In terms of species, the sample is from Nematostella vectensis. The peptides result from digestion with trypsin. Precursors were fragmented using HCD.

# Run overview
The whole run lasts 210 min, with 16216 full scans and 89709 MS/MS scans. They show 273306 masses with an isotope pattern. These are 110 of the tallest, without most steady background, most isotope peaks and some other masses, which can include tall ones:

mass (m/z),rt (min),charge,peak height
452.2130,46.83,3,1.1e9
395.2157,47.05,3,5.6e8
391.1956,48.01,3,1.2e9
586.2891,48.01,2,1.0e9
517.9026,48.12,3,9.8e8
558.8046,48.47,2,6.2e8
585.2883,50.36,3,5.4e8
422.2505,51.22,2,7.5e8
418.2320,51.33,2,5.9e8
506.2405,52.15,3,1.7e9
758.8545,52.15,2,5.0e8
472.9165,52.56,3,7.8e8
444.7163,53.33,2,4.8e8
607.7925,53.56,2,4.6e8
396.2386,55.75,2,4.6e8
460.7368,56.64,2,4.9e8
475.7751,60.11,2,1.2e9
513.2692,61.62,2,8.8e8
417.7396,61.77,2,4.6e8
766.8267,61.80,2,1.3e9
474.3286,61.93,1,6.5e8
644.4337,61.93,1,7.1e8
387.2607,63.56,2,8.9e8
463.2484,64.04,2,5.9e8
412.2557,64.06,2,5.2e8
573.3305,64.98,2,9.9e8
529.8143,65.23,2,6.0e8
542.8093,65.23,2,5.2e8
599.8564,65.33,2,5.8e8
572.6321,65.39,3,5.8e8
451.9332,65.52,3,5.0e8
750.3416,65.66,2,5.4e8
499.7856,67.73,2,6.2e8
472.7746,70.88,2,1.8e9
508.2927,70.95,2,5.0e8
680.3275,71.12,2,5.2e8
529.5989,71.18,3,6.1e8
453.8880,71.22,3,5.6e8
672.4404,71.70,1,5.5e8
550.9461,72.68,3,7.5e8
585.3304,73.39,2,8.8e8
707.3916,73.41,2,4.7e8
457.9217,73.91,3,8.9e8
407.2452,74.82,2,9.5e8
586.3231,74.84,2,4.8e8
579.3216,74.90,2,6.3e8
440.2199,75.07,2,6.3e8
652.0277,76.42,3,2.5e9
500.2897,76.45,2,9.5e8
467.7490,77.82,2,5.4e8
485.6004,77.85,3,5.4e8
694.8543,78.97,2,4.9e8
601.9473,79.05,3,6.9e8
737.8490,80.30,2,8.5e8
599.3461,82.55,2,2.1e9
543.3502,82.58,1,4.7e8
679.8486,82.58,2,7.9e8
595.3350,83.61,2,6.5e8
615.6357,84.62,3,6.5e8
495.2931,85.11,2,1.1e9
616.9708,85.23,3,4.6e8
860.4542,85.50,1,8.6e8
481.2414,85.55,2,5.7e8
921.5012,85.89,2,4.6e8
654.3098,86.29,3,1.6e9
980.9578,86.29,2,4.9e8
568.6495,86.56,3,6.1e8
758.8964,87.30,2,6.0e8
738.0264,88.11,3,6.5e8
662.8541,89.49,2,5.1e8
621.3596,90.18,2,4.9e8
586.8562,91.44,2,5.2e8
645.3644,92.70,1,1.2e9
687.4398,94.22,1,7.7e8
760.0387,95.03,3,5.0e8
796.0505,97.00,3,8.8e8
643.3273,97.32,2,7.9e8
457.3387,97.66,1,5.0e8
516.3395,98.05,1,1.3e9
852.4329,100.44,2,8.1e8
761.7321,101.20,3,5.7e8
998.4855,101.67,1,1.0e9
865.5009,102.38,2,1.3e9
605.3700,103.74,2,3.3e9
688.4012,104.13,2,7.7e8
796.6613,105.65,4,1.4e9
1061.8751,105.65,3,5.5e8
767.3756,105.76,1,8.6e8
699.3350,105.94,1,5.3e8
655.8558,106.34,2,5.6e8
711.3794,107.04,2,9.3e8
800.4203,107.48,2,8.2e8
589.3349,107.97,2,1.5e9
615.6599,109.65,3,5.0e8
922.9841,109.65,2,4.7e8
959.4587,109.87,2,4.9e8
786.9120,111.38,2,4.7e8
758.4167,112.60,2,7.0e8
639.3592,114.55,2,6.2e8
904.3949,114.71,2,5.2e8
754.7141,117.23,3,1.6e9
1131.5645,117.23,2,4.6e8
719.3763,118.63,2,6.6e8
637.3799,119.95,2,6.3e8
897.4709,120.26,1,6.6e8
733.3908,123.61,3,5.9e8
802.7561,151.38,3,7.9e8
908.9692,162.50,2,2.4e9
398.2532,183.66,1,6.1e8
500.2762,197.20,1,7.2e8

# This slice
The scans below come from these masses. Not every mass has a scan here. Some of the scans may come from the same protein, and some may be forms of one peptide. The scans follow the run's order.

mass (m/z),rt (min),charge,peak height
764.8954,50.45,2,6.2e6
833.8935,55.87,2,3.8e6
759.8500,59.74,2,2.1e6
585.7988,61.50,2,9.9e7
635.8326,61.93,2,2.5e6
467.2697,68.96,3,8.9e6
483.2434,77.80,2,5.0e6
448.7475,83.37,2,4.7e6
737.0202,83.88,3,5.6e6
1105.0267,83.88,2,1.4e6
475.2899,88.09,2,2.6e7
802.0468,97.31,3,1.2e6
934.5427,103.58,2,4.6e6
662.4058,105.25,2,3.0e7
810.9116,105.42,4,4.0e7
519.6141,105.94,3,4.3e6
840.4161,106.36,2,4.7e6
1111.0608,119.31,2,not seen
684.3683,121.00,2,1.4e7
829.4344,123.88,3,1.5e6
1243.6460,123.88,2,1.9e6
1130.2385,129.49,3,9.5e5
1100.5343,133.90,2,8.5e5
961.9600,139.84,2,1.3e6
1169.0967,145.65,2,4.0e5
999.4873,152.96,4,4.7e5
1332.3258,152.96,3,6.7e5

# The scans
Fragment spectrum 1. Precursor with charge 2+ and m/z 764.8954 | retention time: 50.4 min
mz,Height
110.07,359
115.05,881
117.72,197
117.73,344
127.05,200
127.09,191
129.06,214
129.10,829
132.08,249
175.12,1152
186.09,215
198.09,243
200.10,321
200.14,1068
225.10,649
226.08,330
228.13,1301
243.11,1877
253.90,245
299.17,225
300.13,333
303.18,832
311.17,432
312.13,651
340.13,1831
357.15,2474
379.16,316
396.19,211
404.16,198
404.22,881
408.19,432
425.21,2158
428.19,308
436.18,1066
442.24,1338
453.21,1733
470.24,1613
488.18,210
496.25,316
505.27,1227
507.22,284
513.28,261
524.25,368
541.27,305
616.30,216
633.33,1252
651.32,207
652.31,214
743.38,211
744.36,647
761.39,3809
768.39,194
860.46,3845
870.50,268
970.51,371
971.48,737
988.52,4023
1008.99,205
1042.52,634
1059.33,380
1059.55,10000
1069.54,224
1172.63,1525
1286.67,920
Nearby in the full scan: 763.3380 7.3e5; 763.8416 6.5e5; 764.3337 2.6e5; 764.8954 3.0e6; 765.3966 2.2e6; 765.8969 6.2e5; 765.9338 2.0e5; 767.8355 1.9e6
Peak identities:
115.05  b2
129.06  GA internal
175.12  y1
186.09  GQ internal
200.10  AQ internal
200.14  NI-CO internal
225.10  b3-H2O
226.08  b3-NH3
228.13  NI internal
243.11  b3
299.17  NIA internal
300.13  GQN internal
303.18  y3
340.13  b4-NH3
357.15  b4
404.22  y4
442.24  a5
453.21  b5-NH3
470.24  b5
505.27  y5
513.28  a6
524.25  b6-NH3
541.27  b6
616.30  y6-NH3
633.33  y6
651.32  b7-H2O
652.31  b7-NH3
743.38  y7-H2O
744.36  y7-NH3
761.39  y7
768.39  b8
860.46  y8
970.51  y9-H2O
971.48  y9-NH3
988.52  y9
1042.52  y10-NH3
1059.55  y10
1172.63  y11
1286.67  y12
Top hit: GGQNIAQVQQTTGAR 0.99
Source protein: K Homology domain-containing protein (NEMVEDRAFT_v1g190891, A7SKT2)

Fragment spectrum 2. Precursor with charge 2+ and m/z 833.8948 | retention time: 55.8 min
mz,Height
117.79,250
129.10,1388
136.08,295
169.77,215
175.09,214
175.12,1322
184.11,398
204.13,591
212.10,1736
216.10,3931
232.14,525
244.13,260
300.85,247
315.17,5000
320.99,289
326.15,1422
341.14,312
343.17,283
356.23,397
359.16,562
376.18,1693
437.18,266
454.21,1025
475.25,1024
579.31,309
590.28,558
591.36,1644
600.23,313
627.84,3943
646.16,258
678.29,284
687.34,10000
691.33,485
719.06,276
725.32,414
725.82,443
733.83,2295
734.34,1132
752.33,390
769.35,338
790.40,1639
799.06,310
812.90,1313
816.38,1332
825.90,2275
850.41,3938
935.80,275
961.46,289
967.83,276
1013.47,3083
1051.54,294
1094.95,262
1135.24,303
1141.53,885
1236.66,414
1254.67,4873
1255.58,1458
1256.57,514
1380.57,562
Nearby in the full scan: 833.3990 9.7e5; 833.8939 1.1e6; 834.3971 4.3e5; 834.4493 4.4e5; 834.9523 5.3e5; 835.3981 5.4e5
Peak identities:
136.08  immonium Y
175.12  y1
326.15  PNN internal
341.14  TQE-H2O internal
359.16  TQE internal
454.21  PNNQ internal
590.28  y5
687.34  y6
725.32  y12-NH3(2+)
725.82  y12-NH3(2+)+i
733.83  y12(2+)
850.41  y7
1013.47  y8
1141.53  y9
1255.58  y10
Top hit: LSPNNQYYPGTQER 0.99
Source protein: K Homology domain-containing protein (NEMVEDRAFT_v1g190891, A7SKT2)

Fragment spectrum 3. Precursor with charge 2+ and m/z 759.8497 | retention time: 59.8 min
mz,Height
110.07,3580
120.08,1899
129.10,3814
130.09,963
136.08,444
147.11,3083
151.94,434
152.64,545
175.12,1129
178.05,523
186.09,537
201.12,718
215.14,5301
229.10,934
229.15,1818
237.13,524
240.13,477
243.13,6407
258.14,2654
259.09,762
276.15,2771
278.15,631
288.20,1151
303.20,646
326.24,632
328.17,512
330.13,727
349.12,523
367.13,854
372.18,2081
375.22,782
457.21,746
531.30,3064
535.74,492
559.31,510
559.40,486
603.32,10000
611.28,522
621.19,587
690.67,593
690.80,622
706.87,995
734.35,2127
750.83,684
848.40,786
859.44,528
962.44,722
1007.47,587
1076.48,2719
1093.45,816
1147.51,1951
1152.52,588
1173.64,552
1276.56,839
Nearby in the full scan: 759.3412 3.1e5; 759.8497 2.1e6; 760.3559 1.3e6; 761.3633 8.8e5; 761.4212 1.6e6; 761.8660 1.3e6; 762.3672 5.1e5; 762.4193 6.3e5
Peak identities:
129.10  y1-H2O
130.09  y1-NH3
147.11  y1
186.09  AN internal
215.14  a2
243.13  b2
258.14  y2-H2O
259.09  EE internal
276.15  y2
328.17  PMV internal
330.13  EEA internal
372.18  b3
375.22  y3
457.21  PMVE internal
603.32  y5
734.35  y6
750.83  precursor-H2O(2+)
848.40  y7
962.44  y8
1076.48  y9
1147.51  y10
1276.56  y11
Top hit: LEEANNNMPMVEK 0.99
Source protein: Pre-mRNA-processing factor 6 (NEMVEDRAFT_v1g130381, A7SSX5)

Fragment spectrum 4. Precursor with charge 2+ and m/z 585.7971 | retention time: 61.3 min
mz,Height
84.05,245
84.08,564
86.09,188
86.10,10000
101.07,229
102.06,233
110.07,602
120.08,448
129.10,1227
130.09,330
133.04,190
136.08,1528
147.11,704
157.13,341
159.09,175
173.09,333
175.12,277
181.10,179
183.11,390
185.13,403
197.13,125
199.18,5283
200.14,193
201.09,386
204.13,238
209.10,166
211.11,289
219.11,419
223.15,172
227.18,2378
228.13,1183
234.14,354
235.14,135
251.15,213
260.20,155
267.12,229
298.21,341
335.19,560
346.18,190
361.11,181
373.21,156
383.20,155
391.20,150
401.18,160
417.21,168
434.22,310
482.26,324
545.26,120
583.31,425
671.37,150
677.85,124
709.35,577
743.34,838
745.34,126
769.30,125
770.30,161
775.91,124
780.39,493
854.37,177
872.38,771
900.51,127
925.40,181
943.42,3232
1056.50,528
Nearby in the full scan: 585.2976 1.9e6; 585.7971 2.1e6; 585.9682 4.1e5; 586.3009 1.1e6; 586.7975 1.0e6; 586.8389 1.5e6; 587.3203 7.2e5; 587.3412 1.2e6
Peak identities:
84.05  immonium E-H2O
84.08  immonium K-NH3
86.10  immonium L/I
102.06  immonium E
120.08  immonium F
129.10  y1-H2O
130.09  y1-NH3
133.04  immonium C(cam)
147.11  y1
157.13  LA-CO internal
173.09  AE-CO internal
185.13  LA internal
199.18  a2
201.09  AE internal
227.18  b2
234.14  y2
298.21  b3
335.19  y3
361.11  AEC[Carbamidomethyl] internal
482.26  y4
583.31  y5
743.34  y6
854.37  y7-H2O
872.38  y7
925.40  y8-H2O
943.42  y8
1056.50  y9
Top hit: ILAEC[Carbamidomethyl]TFTSK as its M+1 isotope 0.90
Probably co-isolated: LNYAFQTEGK [z=2] - y2 204.13, b2 228.13, b3 391.20, y4 434.22, y6 709.35, y7 780.39

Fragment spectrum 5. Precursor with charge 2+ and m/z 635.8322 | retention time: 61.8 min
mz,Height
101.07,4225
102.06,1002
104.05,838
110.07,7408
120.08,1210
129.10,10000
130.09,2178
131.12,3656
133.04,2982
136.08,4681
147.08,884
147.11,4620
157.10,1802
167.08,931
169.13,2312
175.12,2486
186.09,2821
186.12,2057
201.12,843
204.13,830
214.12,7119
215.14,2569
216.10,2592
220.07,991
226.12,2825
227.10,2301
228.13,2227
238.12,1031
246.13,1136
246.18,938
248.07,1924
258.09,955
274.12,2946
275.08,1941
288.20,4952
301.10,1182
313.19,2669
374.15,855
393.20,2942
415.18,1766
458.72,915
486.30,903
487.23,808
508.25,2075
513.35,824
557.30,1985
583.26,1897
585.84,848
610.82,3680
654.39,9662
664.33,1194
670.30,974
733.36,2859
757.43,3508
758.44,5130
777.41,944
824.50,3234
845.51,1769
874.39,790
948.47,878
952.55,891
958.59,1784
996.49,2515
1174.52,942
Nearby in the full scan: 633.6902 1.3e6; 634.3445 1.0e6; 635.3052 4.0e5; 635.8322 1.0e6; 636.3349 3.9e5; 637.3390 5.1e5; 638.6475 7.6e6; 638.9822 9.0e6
Peak identities:
101.07  immonium Q
133.04  a1
175.12  y1
220.07  a2
248.07  b2
288.20  y2
301.10  b3-H2O
486.30  y4
654.39  y6
824.50  y8
952.55  y9
Top hit: C[Carbamidomethyl]SAQGLPAPTIR 0.99
Source protein: protein-tyrosine-phosphatase (NEMVEDRAFT_v1g205787, A7S2I3)

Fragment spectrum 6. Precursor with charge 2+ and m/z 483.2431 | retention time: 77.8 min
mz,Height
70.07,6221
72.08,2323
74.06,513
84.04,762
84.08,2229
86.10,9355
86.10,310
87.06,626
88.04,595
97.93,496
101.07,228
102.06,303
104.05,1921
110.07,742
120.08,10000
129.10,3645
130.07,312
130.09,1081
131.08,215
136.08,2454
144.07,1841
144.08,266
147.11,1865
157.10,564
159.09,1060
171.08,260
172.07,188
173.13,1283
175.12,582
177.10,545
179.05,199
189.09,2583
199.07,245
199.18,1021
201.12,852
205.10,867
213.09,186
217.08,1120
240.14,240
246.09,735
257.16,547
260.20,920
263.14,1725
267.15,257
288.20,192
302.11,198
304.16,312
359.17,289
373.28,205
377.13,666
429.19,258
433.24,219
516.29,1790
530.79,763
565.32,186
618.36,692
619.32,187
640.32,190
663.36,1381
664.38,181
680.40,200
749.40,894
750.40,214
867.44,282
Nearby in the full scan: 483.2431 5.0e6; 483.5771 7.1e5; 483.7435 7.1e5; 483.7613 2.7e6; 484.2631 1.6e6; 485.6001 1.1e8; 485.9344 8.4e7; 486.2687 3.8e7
Peak identities:
74.06  immonium T
84.08  immonium K-NH3
86.10  immonium L/I
87.06  immonium N
88.04  a1
104.05  immonium M
129.10  y1-H2O
130.09  y1-NH3
147.11  y1
189.09  a2
199.07  b2-H2O
217.08  b2
260.20  y2
359.17  NMI internal
373.28  y3
377.13  MNM internal
618.36  y5
749.40  y6
Top hit: DTMNMILK 0.98
Source protein: non-specific serine/threonine protein kinase (NEMVEDRAFT_v1g135493, A7SWM6)

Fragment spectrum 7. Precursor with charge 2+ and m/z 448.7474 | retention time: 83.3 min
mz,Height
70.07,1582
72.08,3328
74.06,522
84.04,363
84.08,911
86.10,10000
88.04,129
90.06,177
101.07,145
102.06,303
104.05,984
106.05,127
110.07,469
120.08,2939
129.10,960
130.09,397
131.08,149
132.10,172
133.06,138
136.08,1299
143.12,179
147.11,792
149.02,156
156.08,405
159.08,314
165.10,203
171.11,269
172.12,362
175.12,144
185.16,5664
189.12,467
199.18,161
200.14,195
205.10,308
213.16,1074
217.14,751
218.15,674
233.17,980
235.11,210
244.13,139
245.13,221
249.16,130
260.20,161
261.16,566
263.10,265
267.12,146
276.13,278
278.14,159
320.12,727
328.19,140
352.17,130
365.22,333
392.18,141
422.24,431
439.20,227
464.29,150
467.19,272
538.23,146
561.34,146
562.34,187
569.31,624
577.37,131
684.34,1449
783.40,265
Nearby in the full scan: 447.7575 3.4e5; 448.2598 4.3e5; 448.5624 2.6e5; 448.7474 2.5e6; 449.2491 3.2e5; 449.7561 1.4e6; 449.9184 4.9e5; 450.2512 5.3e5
Peak identities:
72.08  immonium V
84.08  immonium K-NH3
86.10  immonium L/I
88.04  immonium D
120.08  immonium F
129.10  y1-H2O
130.09  y1-NH3
147.11  y1
185.16  a2
200.14  y2-H2O
205.10  FG internal
213.16  b2
218.15  y2
235.11  DF-CO internal
263.10  DF internal
276.13  GFA internal
320.12  DFG internal
328.19  b3
352.17  FGF internal
365.22  y3
422.24  y4
467.19  DFGF internal
569.31  y5
684.34  y6
783.40  y7
Top hit: IVDFGFAK 0.65 / LVDFGFAK 0.35
The I/L forms fit the peaks equally well.
Source protein: non-specific serine/threonine protein kinase (NEMVEDRAFT_v1g135493, A7SWM6)

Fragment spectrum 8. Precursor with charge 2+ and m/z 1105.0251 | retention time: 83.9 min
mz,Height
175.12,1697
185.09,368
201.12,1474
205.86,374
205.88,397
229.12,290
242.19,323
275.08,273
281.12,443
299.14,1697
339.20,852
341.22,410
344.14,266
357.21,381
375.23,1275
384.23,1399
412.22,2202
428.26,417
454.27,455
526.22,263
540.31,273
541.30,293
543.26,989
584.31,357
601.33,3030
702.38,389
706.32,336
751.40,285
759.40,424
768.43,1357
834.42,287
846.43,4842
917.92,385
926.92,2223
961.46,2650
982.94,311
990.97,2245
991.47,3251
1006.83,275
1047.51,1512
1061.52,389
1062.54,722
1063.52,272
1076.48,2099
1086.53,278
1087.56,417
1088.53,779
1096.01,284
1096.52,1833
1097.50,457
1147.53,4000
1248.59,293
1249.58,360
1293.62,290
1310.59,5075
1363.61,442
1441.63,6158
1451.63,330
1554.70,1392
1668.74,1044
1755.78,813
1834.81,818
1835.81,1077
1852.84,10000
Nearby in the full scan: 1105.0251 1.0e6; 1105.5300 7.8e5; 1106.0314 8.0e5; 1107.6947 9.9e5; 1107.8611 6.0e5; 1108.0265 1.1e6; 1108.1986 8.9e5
Peak identities:
175.12  y1
185.09  PS internal
201.12  a2
229.12  b2
242.19  LK internal
281.12  PSN-H2O internal
299.14  PSN internal
339.20  b3-H2O
357.21  b3
375.23  y3
412.22  PSNI internal
454.27  b4
541.30  b5
543.26  PSNIM internal
584.31  y5-NH3
601.33  y5
702.38  y6
751.40  b7-NH3
759.40  y7
768.43  b7
846.43  y8
917.92  b17(2+)
926.92  y17(2+)
961.46  y9
990.97  y18(2+)
991.47  y18(2+)+i
1047.51  y19(2+)
1062.54  b9
1076.48  y10
1096.01  precursor-H2O(2+)
1096.52  precursor-NH3(2+)
1147.53  y11
1248.59  b11
1249.58  b11+i
1310.59  y12
1363.61  b12
1441.63  y13
1554.70  y14
1668.74  y15
1755.78  y16
1834.81  b17
1835.81  y17-NH3
1852.84  y17
Top hit: DLKPSNIMYADDSGTPESLR 0.99
Source protein: non-specific serine/threonine protein kinase (NEMVEDRAFT_v1g135493, A7SWM6)

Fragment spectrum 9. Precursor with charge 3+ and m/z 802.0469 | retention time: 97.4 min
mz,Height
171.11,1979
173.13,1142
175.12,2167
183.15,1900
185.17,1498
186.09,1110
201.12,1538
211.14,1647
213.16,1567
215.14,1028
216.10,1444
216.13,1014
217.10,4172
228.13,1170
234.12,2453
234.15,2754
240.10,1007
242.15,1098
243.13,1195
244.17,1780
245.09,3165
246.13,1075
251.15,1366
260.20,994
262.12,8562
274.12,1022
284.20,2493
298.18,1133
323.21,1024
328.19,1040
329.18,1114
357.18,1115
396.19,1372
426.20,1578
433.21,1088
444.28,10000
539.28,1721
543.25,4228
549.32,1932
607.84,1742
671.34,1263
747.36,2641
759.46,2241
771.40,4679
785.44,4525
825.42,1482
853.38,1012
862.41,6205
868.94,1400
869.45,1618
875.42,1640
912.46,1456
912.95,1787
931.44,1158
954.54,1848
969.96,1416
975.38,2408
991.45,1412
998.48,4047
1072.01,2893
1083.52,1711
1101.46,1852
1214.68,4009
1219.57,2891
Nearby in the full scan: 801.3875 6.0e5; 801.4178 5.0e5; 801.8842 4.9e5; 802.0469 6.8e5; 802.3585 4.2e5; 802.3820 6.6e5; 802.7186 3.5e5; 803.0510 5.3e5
Peak identities:
216.13  y2-H2O
234.12  a2
234.15  y2
245.09  b2-NH3
262.12  b2
298.18  PLS internal
323.21  PPK internal
444.28  y4
607.84  y11(2+)
825.42  y14(2+)
868.94  y15(2+)
912.46  y16(2+)
969.96  y17(2+)
998.48  y18(2+)
1072.01  y19(2+)
1214.68  y11
Top hit: FNFGDSSFQC[Carbamidomethyl]PPKGDYIPLSK 0.90
Source protein: ATP-dependent RNA helicase (NEMVEDRAFT_v1g199320, A7RMK9)

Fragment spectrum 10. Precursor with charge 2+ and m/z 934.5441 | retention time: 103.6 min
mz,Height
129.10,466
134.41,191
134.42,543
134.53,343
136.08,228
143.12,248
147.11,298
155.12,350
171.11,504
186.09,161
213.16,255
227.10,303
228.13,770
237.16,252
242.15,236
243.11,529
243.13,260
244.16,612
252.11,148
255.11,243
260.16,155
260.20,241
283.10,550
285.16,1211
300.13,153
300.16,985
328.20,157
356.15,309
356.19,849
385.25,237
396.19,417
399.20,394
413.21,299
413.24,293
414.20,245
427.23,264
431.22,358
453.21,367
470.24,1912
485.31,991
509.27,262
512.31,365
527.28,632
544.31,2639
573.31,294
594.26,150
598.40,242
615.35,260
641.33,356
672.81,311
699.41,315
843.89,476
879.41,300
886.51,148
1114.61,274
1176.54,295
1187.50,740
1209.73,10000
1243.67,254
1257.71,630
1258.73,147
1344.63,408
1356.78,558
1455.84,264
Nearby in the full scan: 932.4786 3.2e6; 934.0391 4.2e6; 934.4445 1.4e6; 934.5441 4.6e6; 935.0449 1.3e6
Peak identities:
129.10  y1-H2O
143.12  a2
147.11  y1
171.11  b2
260.20  y2
300.16  b3
385.25  a4
413.24  b4
485.31  y4
512.31  b5
598.40  y5
1257.71  y11
1356.78  y12
1455.84  y13
Top hit: LGEIVVDSDTLKLPQLK 0.90
Source protein: protein-tyrosine-phosphatase (NEMVEDRAFT_v1g205787, A7S2I3)

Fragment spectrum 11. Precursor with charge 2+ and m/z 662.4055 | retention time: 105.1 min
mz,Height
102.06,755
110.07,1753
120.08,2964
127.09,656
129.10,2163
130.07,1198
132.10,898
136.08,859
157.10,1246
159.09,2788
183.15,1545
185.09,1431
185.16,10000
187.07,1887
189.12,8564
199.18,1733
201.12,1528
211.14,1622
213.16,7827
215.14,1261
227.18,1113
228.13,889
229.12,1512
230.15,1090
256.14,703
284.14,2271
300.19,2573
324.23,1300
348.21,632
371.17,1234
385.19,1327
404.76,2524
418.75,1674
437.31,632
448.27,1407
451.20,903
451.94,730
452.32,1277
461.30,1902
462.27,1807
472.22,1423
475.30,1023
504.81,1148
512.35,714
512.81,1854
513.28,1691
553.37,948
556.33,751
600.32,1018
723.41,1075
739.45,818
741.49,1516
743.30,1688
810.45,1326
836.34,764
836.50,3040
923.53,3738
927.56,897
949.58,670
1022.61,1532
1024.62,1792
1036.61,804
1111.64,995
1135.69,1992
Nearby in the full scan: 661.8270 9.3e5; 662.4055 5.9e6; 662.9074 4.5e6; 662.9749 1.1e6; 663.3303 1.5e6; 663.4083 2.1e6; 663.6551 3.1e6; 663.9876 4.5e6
Peak identities:
159.09  immonium W
185.16  a2
189.12  y2
213.16  b2
300.19  b3
324.23  PII internal
371.17  SPW internal
385.19  PWT internal
437.31  PIII internal
452.32  KPII internal
472.22  SPWT internal
512.35  y5
512.81  y9(2+)
556.33  y10(2+)
723.41  PWTKPI internal
741.49  y7
927.56  y8
1022.61  b9
1024.62  y9
1111.64  y10
1135.69  b10
Top hit: LVSPWTKPIIIG 0.99
Source protein: Isocitrate dehydrogenase [NADP] (NEMVEDRAFT_v1g185113, A7S378)

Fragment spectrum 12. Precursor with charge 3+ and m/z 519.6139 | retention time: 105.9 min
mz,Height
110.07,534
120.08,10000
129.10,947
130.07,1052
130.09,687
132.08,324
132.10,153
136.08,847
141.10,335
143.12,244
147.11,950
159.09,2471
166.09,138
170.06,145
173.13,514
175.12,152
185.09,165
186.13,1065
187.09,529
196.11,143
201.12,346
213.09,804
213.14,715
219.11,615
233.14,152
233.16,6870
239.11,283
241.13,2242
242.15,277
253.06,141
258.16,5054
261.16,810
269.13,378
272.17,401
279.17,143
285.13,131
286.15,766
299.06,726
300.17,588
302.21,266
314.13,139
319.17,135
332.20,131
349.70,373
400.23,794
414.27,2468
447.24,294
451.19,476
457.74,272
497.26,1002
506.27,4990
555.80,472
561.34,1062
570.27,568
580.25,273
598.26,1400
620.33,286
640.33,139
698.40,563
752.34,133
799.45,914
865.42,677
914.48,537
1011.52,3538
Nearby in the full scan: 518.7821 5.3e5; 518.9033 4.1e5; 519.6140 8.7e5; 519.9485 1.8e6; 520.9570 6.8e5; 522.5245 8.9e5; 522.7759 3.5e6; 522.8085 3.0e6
Peak identities:
110.07  immonium H
120.08  immonium F
129.10  y1-H2O
130.09  y1-NH3
147.11  y1
159.09  immonium W
185.09  PD-CO internal
213.09  PD internal
233.16  a2
239.11  TH internal
258.16  WV-CO internal
261.16  b2
272.17  IW-CO internal
285.13  HF internal
286.15  WV internal
300.17  IW internal
314.13  PDT internal
349.70  y6(2+)
400.23  y7(2+)
414.27  y4
447.24  b3
451.19  PDTH internal
457.74  y8(2+)
497.26  y9-H2O(2+)
506.27  y9(2+)
555.80  y10(2+)
561.34  y5
598.26  PDTHF internal
698.40  y6
799.45  y7
914.48  y8
1011.52  y9
Top hit: FIWVPDTHFPGIK 0.99
Source protein: Neurotransmitter-gated ion-channel ligand-binding domain-containing protein (NEMVEDRAFT_v1g127934, A7SQS7)

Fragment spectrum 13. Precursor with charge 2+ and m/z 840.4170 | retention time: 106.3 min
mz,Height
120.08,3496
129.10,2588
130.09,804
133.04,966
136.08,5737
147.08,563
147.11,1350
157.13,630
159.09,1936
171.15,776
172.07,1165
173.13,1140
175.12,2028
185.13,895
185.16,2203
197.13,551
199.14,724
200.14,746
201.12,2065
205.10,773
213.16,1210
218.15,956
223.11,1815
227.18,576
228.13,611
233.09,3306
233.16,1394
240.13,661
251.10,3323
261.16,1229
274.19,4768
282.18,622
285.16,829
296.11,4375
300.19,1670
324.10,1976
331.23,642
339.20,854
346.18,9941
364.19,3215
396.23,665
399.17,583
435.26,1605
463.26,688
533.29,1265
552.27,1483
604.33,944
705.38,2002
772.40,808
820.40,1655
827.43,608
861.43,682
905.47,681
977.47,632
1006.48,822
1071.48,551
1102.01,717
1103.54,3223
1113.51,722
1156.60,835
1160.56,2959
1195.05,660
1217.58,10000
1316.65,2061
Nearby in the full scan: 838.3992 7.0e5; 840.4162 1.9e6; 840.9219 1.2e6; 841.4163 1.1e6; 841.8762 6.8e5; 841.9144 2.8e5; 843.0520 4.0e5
Peak identities:
129.10  y1-H2O
130.09  y1-NH3
136.08  immonium Y
147.11  y1
157.13  LA-CO internal
159.09  immonium W
185.13  LA internal
185.16  LV-CO internal
200.14  y2-H2O
201.12  y2-NH3
213.16  LV internal
218.15  y2
223.11  a2
233.09  b2-H2O
251.10  b2
282.18  SLV-H2O internal
300.19  SLV internal
331.23  y3
346.18  b3-H2O
364.19  b3
399.17  PWD internal
435.26  a4
463.26  b4
533.29  y5
552.27  y10(2+)
604.33  y6
705.38  y7
820.40  y8
1006.48  y9
1103.54  y10
1160.56  y11
1217.58  y12
1316.65  y13
Top hit: YSLVGGPWDTASDLAK 0.99
Source protein: non-specific serine/threonine protein kinase (NEMVEDRAFT_v1g135493, A7SWM6)

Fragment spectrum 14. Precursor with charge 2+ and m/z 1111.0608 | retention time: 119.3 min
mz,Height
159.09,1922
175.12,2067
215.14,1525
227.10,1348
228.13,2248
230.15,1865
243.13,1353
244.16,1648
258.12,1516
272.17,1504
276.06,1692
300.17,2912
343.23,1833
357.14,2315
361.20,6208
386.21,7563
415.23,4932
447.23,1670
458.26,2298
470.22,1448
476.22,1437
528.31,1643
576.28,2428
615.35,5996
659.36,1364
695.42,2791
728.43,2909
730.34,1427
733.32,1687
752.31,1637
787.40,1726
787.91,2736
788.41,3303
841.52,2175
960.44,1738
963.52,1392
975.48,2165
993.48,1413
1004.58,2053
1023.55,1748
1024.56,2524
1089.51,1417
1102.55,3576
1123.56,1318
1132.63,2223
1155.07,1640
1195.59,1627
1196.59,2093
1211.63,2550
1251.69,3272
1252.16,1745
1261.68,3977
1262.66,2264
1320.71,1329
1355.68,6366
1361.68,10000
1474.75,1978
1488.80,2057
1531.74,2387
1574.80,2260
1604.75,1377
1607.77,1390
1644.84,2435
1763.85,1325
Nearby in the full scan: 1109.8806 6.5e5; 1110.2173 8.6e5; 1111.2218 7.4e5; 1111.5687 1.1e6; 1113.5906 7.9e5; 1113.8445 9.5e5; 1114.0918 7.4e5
Peak identities:
228.13  LGG internal
230.15  b2
244.16  y2
343.23  b3
415.23  y5
458.26  b4
528.31  y6
615.35  y7
728.43  y8
733.32  b6
841.52  y9
960.44  b8
1004.58  y10
1102.55  precursor-NH3(2+)
1132.63  y11
1261.68  y12
1488.80  y14
1763.85  y16
Top hit: TKLDC[Carbamidomethyl]DNIEQYLLSLGGGPK 0.99
Source protein: ATP-dependent RNA helicase (NEMVEDRAFT_v1g199320, A7RMK9)

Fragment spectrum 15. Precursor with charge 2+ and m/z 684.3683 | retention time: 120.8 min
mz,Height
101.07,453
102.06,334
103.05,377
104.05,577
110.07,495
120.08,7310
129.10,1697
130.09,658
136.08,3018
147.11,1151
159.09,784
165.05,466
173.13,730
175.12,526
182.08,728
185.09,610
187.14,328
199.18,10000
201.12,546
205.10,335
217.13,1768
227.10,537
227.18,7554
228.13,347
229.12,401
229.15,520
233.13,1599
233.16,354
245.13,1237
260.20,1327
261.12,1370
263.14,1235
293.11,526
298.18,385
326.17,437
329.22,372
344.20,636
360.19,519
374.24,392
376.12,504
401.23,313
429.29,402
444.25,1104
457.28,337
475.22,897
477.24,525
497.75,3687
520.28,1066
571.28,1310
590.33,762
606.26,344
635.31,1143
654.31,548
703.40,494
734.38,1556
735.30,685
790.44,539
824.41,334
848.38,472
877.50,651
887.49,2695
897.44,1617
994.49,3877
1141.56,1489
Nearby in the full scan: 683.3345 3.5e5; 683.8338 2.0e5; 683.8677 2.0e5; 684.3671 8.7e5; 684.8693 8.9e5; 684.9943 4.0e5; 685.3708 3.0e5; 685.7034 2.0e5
Peak identities:
102.06  immonium E
104.05  immonium M
120.08  immonium F
129.10  y1-H2O
130.09  y1-NH3
136.08  immonium Y
147.11  y1
199.18  a2
217.13  FP-CO internal
227.18  b2
233.13  PY-CO internal
245.13  FP internal
260.20  y2
261.12  PY internal
263.14  YV internal
360.19  PYV internal
374.24  b3
376.12  DME internal
497.75  y8(2+)
520.28  y4
571.28  y9(2+)
606.26  PYVDM internal
635.31  y5
734.38  y6
735.30  PYVDME internal
897.44  y7
994.49  y8
1141.56  y9
Top hit: LIFPYVDMELK 0.99
Source protein: Isocitrate dehydrogenase [NADP] (NEMVEDRAFT_v1g185113, A7S378)

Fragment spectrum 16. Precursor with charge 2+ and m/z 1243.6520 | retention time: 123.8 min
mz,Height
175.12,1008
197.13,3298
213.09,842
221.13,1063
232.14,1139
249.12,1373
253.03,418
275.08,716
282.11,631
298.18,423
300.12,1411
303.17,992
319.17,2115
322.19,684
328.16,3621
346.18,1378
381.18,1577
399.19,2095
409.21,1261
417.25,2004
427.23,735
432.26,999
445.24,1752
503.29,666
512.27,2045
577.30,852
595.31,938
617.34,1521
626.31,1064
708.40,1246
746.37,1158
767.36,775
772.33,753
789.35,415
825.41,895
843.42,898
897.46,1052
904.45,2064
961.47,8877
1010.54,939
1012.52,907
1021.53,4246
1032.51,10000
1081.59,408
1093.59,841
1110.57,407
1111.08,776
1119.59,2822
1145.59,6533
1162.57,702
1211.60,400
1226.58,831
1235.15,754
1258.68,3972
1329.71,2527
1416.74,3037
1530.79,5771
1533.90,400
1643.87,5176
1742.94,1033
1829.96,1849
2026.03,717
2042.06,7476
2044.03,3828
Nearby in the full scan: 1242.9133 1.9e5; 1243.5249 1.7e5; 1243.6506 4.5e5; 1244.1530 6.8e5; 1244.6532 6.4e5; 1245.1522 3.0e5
Peak identities:
175.12  y1
197.13  PV internal
213.09  PD internal
221.13  a2
232.14  y2
249.12  b2
282.11  PDS-H2O internal
298.18  TPV internal
300.12  PDS internal
319.17  y3
328.16  b3-H2O
346.18  b3
399.19  VPDS internal
409.21  PVPD internal
417.25  a4
427.23  b4-H2O
432.26  y4
445.24  b4
503.29  y5
512.27  PDSVI internal
595.31  PVPDSV internal
617.34  y6
626.31  PDSVIN internal
746.37  y7
825.41  b8-H2O
843.42  b8
904.45  y9
961.47  y10
1012.52  y21-H2O(2+)
1021.53  y21(2+)
1032.51  y11
1111.08  y23-NH3(2+)
1119.59  y23(2+)
1145.59  y12
1211.60  b12-NH3
1258.68  y13
1329.71  y14
1416.74  y15
1530.79  y16
1643.87  y17
1742.94  y18
1829.96  y19
2042.06  y21
Top hit: FTPVPDSVINSALLAGGTENALSGR 0.99
Source protein: Pre-mRNA-processing factor 6 (NEMVEDRAFT_v1g130381, A7SSX5)

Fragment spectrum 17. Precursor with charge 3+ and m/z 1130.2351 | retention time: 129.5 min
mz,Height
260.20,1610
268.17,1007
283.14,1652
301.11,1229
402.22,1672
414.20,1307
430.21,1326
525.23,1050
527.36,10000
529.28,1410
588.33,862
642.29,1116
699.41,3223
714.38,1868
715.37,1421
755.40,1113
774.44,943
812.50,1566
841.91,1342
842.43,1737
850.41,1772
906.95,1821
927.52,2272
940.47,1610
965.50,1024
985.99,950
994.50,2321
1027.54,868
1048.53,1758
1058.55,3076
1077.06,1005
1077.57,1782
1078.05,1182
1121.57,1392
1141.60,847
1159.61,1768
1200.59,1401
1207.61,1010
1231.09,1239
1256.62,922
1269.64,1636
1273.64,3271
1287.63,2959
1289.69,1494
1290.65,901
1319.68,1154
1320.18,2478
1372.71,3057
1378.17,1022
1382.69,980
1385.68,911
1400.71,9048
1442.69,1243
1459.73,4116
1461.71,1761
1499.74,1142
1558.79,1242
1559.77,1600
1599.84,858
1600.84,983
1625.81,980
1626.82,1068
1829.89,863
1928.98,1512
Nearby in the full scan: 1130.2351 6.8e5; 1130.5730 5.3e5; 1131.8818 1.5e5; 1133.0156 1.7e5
Peak identities:
260.20  y2
268.17  PAV internal
283.14  PQG internal
430.21  PQGF internal
527.36  y5
699.41  y7
714.38  b6
812.50  y8
841.91  b15(2+)
906.95  b16-NH3(2+)
927.52  y9
940.47  b8
985.99  y18-NH3(2+)
994.50  y18(2+)
1058.55  y10
1141.60  y11-H2O
1159.61  y11
1200.59  b10
1231.09  b21(2+)
1256.62  y12-NH3
1273.64  y12
1287.63  b11
1372.71  a12
1382.69  b12-H2O
1400.71  b12
1442.69  y13-NH3
1459.73  y13
1558.79  y14
1625.81  b14
1626.82  b14+i
1829.89  b16
1928.98  b17
Top hit: SVEEIRPEPYSLPQGFVWNTMDIGDPAVLK as its M+1 isotope 0.99
Source protein: Glycylpeptide N-tetradecanoyltransferase (NEMVEDRAFT_v1g172911, A7SPM6)

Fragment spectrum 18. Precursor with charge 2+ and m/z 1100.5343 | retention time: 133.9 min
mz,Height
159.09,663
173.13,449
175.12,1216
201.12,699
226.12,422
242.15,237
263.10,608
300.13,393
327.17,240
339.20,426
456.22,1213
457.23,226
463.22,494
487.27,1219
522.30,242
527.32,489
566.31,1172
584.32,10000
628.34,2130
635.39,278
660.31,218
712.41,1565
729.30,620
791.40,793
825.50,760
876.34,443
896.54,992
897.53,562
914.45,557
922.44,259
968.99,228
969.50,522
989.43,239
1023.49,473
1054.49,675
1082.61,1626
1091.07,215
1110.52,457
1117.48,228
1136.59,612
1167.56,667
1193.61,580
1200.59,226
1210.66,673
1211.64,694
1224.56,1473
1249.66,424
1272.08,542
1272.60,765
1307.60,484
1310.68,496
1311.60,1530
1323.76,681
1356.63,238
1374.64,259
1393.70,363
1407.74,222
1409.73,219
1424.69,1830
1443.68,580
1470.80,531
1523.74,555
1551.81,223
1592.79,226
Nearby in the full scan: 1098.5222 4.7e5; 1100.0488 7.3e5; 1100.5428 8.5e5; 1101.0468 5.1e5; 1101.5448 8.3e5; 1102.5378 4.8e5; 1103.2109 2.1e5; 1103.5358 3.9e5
Peak identities:
159.09  immonium W
242.15  LQ internal
263.10  b2
487.27  y4
584.32  y5
712.41  y6
825.50  y7
876.34  b7
896.54  y8
968.99  y16(2+)
969.50  y16(2+)+i
989.43  b8
1082.61  y9
1117.48  b9
1210.66  y10
1323.76  y11
1470.80  y12
Top hit: FDYSSEFLQWALKPPGWK as its M+1 isotope 0.90
Source protein: Glycylpeptide N-tetradecanoyltransferase (NEMVEDRAFT_v1g172911, A7SPM6)

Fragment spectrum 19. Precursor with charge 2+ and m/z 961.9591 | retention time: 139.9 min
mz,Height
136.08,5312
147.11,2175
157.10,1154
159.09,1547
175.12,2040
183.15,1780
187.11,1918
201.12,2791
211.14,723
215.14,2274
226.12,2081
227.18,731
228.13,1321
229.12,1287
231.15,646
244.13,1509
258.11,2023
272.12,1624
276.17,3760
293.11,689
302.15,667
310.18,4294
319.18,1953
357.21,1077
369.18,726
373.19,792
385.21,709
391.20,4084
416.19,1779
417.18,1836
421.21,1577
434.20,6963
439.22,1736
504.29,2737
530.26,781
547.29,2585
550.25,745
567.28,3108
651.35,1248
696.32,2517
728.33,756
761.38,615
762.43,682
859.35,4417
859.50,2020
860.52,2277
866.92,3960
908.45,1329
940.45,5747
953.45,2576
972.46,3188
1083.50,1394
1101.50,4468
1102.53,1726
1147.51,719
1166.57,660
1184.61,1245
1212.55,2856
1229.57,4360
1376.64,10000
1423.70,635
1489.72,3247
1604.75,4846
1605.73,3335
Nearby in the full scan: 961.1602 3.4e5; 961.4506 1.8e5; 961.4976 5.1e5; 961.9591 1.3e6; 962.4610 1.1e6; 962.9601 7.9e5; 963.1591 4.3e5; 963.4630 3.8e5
Peak identities:
136.08  immonium Y
147.11  y1
201.12  DI-CO internal
229.12  DI internal
244.13  KD internal
258.11  QE internal
293.11  YE internal
302.15  b2-NH3
310.18  y2
319.18  b2
357.21  KDI internal
416.19  b3-H2O
417.18  b3-NH3
421.21  y3-H2O
434.20  b3
439.22  y3
530.26  b4-NH3
547.29  b4
550.25  y4-NH3
567.28  y4
696.32  y5
866.92  y13(2+)
953.45  precursor-NH3(2+)
972.46  y7
1083.50  y8-H2O
1101.50  y8
1212.55  y9-NH3
1229.57  y9
1376.64  y10
1489.72  y11
1604.75  y12
Top hit: [Carbamyl]-FKDIFQEIYEQEYK 0.85
Source protein: Isocitrate dehydrogenase [NADP] (NEMVEDRAFT_v1g185113, A7S378)

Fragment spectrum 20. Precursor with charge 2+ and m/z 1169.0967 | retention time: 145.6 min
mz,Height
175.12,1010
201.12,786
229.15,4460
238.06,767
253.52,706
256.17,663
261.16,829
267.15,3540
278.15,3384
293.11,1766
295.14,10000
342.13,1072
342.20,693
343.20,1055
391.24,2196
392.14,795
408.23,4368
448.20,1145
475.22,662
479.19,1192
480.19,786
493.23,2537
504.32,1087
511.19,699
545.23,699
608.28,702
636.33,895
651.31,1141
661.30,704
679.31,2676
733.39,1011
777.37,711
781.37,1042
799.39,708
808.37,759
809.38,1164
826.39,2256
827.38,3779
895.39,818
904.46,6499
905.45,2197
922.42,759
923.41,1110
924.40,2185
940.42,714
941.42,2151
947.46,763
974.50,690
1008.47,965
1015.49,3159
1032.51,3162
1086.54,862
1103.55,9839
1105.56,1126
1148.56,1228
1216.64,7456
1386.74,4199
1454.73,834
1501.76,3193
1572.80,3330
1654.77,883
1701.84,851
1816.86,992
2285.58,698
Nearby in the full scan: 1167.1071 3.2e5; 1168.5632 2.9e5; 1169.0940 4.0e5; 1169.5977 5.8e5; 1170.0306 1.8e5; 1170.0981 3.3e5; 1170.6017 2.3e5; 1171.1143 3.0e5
Peak identities:
261.16  FI internal
267.15  a2
278.15  y2
295.14  b2
342.20  ILD internal
391.24  y3
408.23  b3
504.32  y4
636.33  b5
733.39  y6
904.46  y8
1008.47  b9
1015.49  y9-NH3
1032.51  y9
1086.54  y10-NH3
1103.55  y10
1216.64  y11
1386.74  y13
1501.76  y14
1572.80  y15
1701.84  y16
1816.86  y17
Top hit: FFILDEADGLLAQGNNDLIMK 0.99
Source protein: ATP-dependent RNA helicase (NEMVEDRAFT_v1g199320, A7RMK9)

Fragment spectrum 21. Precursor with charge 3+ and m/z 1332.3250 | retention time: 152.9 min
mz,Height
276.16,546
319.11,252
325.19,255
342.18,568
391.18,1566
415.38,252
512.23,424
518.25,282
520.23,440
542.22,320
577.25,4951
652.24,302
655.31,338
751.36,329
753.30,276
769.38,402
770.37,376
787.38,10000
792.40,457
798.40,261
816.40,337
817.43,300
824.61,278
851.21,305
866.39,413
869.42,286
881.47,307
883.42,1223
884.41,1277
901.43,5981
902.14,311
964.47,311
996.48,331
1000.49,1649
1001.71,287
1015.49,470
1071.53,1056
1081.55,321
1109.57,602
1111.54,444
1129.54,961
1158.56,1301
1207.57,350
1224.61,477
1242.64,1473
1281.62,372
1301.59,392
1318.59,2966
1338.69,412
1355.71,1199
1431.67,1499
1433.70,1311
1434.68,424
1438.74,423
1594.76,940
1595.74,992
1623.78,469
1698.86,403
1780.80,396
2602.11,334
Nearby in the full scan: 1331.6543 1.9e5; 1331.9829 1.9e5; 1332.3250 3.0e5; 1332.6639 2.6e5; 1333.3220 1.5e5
Peak identities:
276.16  y2
319.11  C[Carbamidomethyl]SA internal
325.19  NPI internal
342.18  INN internal
391.18  y3
512.23  PIGED internal
520.23  y4
577.25  y5
655.31  PNTNDL internal
769.38  b7-H2O
770.37  b7-NH3
787.38  y7
883.42  b8-H2O
884.41  b8-NH3
901.43  b8
1000.49  y9
1071.53  y10
1111.54  b10-H2O
1129.54  b10
1158.56  y11
1224.61  b11-H2O
1242.64  b11
1318.59  y12
1338.69  b12-NH3
1355.71  b12
1431.67  y13
1594.76  y14
Top hit: LFVDPNTNDLLINNILTSDTGQYIC[Carbamidomethyl]SAVNPIGEDEK as its M+2 isotope 0.85
Source protein: protein-tyrosine-phosphatase (NEMVEDRAFT_v1g205787, A7S2I3)

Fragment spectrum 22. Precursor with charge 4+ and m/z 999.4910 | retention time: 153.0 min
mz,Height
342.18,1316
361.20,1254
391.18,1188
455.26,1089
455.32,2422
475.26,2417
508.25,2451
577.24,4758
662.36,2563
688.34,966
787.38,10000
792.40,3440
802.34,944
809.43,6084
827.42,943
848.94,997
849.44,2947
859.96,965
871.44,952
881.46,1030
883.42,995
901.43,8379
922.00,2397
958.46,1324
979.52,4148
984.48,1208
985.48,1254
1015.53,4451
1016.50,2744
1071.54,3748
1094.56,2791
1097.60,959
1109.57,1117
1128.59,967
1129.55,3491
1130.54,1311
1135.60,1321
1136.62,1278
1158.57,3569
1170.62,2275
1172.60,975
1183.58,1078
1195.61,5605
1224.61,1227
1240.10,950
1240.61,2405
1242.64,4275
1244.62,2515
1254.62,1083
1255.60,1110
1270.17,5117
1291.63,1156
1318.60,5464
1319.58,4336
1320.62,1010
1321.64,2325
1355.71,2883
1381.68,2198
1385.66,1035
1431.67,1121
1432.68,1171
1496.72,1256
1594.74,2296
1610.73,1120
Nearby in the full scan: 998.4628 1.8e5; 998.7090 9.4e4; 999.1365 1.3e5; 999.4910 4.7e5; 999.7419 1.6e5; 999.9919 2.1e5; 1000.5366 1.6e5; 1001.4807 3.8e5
Peak identities:
342.18  INN internal
391.18  y3
455.26  LINN internal
475.26  b4
577.24  y5
787.38  b7
883.42  b8-H2O
901.43  b8
1071.54  y10
1129.55  b10
1158.57  y11
1224.61  b11-H2O
1242.64  b11
1318.60  y12
1355.71  b12
1431.67  y13
1432.68  y26(2+)
1594.74  y14
Top hit: LFVDPNTNDLLINNILTSDTGQYIC[Carbamidomethyl]SAVNPIGEDEK as its M+2 isotope 0.80
Source protein: protein-tyrosine-phosphatase (NEMVEDRAFT_v1g205787, A7S2I3), if the peptide is right

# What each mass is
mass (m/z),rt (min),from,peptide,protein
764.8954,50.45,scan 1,GGQNIAQVQQTTGAR,K Homology domain-containing protein (A7SKT2)
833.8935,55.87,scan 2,LSPNNQYYPGTQER,K Homology domain-containing protein (A7SKT2)
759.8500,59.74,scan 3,LEEANNNMPMVEK,Pre-mRNA-processing factor 6 (A7SSX5)
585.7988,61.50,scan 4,ILAEC[Carbamidomethyl]TFTSK as its M+1 isotope,-
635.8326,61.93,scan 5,C[Carbamidomethyl]SAQGLPAPTIR,protein-tyrosine-phosphatase (A7S2I3)
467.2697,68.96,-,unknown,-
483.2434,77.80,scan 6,DTMNMILK,non-specific serine/threonine protein kinase (A7SWM6)
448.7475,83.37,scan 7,IVDFGFAK (I or L uncertain),non-specific serine/threonine protein kinase (A7SWM6)
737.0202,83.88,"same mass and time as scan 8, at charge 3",DLKPSNIMYADDSGTPESLR,non-specific serine/threonine protein kinase (A7SWM6)
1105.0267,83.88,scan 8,DLKPSNIMYADDSGTPESLR,non-specific serine/threonine protein kinase (A7SWM6)
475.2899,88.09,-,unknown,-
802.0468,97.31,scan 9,FNFGDSSFQC[Carbamidomethyl]PPKGDYIPLSK,ATP-dependent RNA helicase (A7RMK9)
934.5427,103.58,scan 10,LGEIVVDSDTLKLPQLK,protein-tyrosine-phosphatase (A7S2I3)
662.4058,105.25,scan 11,LVSPWTKPIIIG,Isocitrate dehydrogenase [NADP] (A7S378)
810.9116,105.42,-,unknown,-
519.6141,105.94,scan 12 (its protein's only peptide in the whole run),FIWVPDTHFPGIK,Neurotransmitter-gated ion-channel ligand-binding domain-containing protein (A7SQS7) (rests on one peptide)
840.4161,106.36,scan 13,YSLVGGPWDTASDLAK,non-specific serine/threonine protein kinase (A7SWM6)
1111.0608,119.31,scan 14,TKLDC[Carbamidomethyl]DNIEQYLLSLGGGPK,ATP-dependent RNA helicase (A7RMK9)
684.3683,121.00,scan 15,LIFPYVDMELK,Isocitrate dehydrogenase [NADP] (A7S378)
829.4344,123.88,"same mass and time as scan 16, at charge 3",FTPVPDSVINSALLAGGTENALSGR,Pre-mRNA-processing factor 6 (A7SSX5)
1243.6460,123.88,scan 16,FTPVPDSVINSALLAGGTENALSGR,Pre-mRNA-processing factor 6 (A7SSX5)
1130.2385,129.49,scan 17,SVEEIRPEPYSLPQGFVWNTMDIGDPAVLK as its M+1 isotope,Glycylpeptide N-tetradecanoyltransferase (A7SPM6)
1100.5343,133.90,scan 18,FDYSSEFLQWALKPPGWK as its M+1 isotope,Glycylpeptide N-tetradecanoyltransferase (A7SPM6)
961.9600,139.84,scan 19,[Carbamyl]-FKDIFQEIYEQEYK,Isocitrate dehydrogenase [NADP] (A7S378)
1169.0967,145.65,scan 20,FFILDEADGLLAQGNNDLIMK,ATP-dependent RNA helicase (A7RMK9)
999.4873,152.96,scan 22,LFVDPNTNDLLINNILTSDTGQYIC[Carbamidomethyl]SAVNPIGEDEK as its M+2 isotope (uncertain),"protein-tyrosine-phosphatase (A7S2I3), if the peptide is right"
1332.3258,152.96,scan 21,LFVDPNTNDLLINNILTSDTGQYIC[Carbamidomethyl]SAVNPIGEDEK as its M+2 isotope,protein-tyrosine-phosphatase (A7S2I3)

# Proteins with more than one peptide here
- Scans 1 and 2: 2 peptides of K Homology domain-containing protein (NEMVEDRAFT_v1g190891, A7SKT2). These scans cover residues 64-78 and 81-94 of its 390 residues.
- Scans 3 and 16: 2 peptides of Pre-mRNA-processing factor 6 (NEMVEDRAFT_v1g130381, A7SSX5). These scans cover residues 175-199 and 465-477 of its 935 residues.
- Scans 5, 10 and 21: 3 peptides of protein-tyrosine-phosphatase (NEMVEDRAFT_v1g205787, A7S2I3). These scans cover residues 350-385, 550-561 and 564-580 of its 824 residues. Scan 22 may belong here too.
- Scans 6, 7, 8 and 13: 4 peptides of non-specific serine/threonine protein kinase (NEMVEDRAFT_v1g135493, A7SWM6). These scans cover residues 215-222, 473-500 and 572-587 of its 589 residues.
- Scans 9, 14 and 20: 3 peptides of ATP-dependent RNA helicase (NEMVEDRAFT_v1g199320, A7RMK9). These scans cover residues 253-273, 380-400 and 556-575 of its 867 residues.
- Scans 11, 15 and 19: 3 peptides of Isocitrate dehydrogenase [NADP] (NEMVEDRAFT_v1g185113, A7S378). These scans cover residues 29-39, 119-130 and 222-235 of its 411 residues.
- Scans 17 and 18: 2 peptides of Glycylpeptide N-tetradecanoyltransferase (NEMVEDRAFT_v1g172911, A7SPM6). These scans cover residues 148-177 and 197-214 of its 492 residues.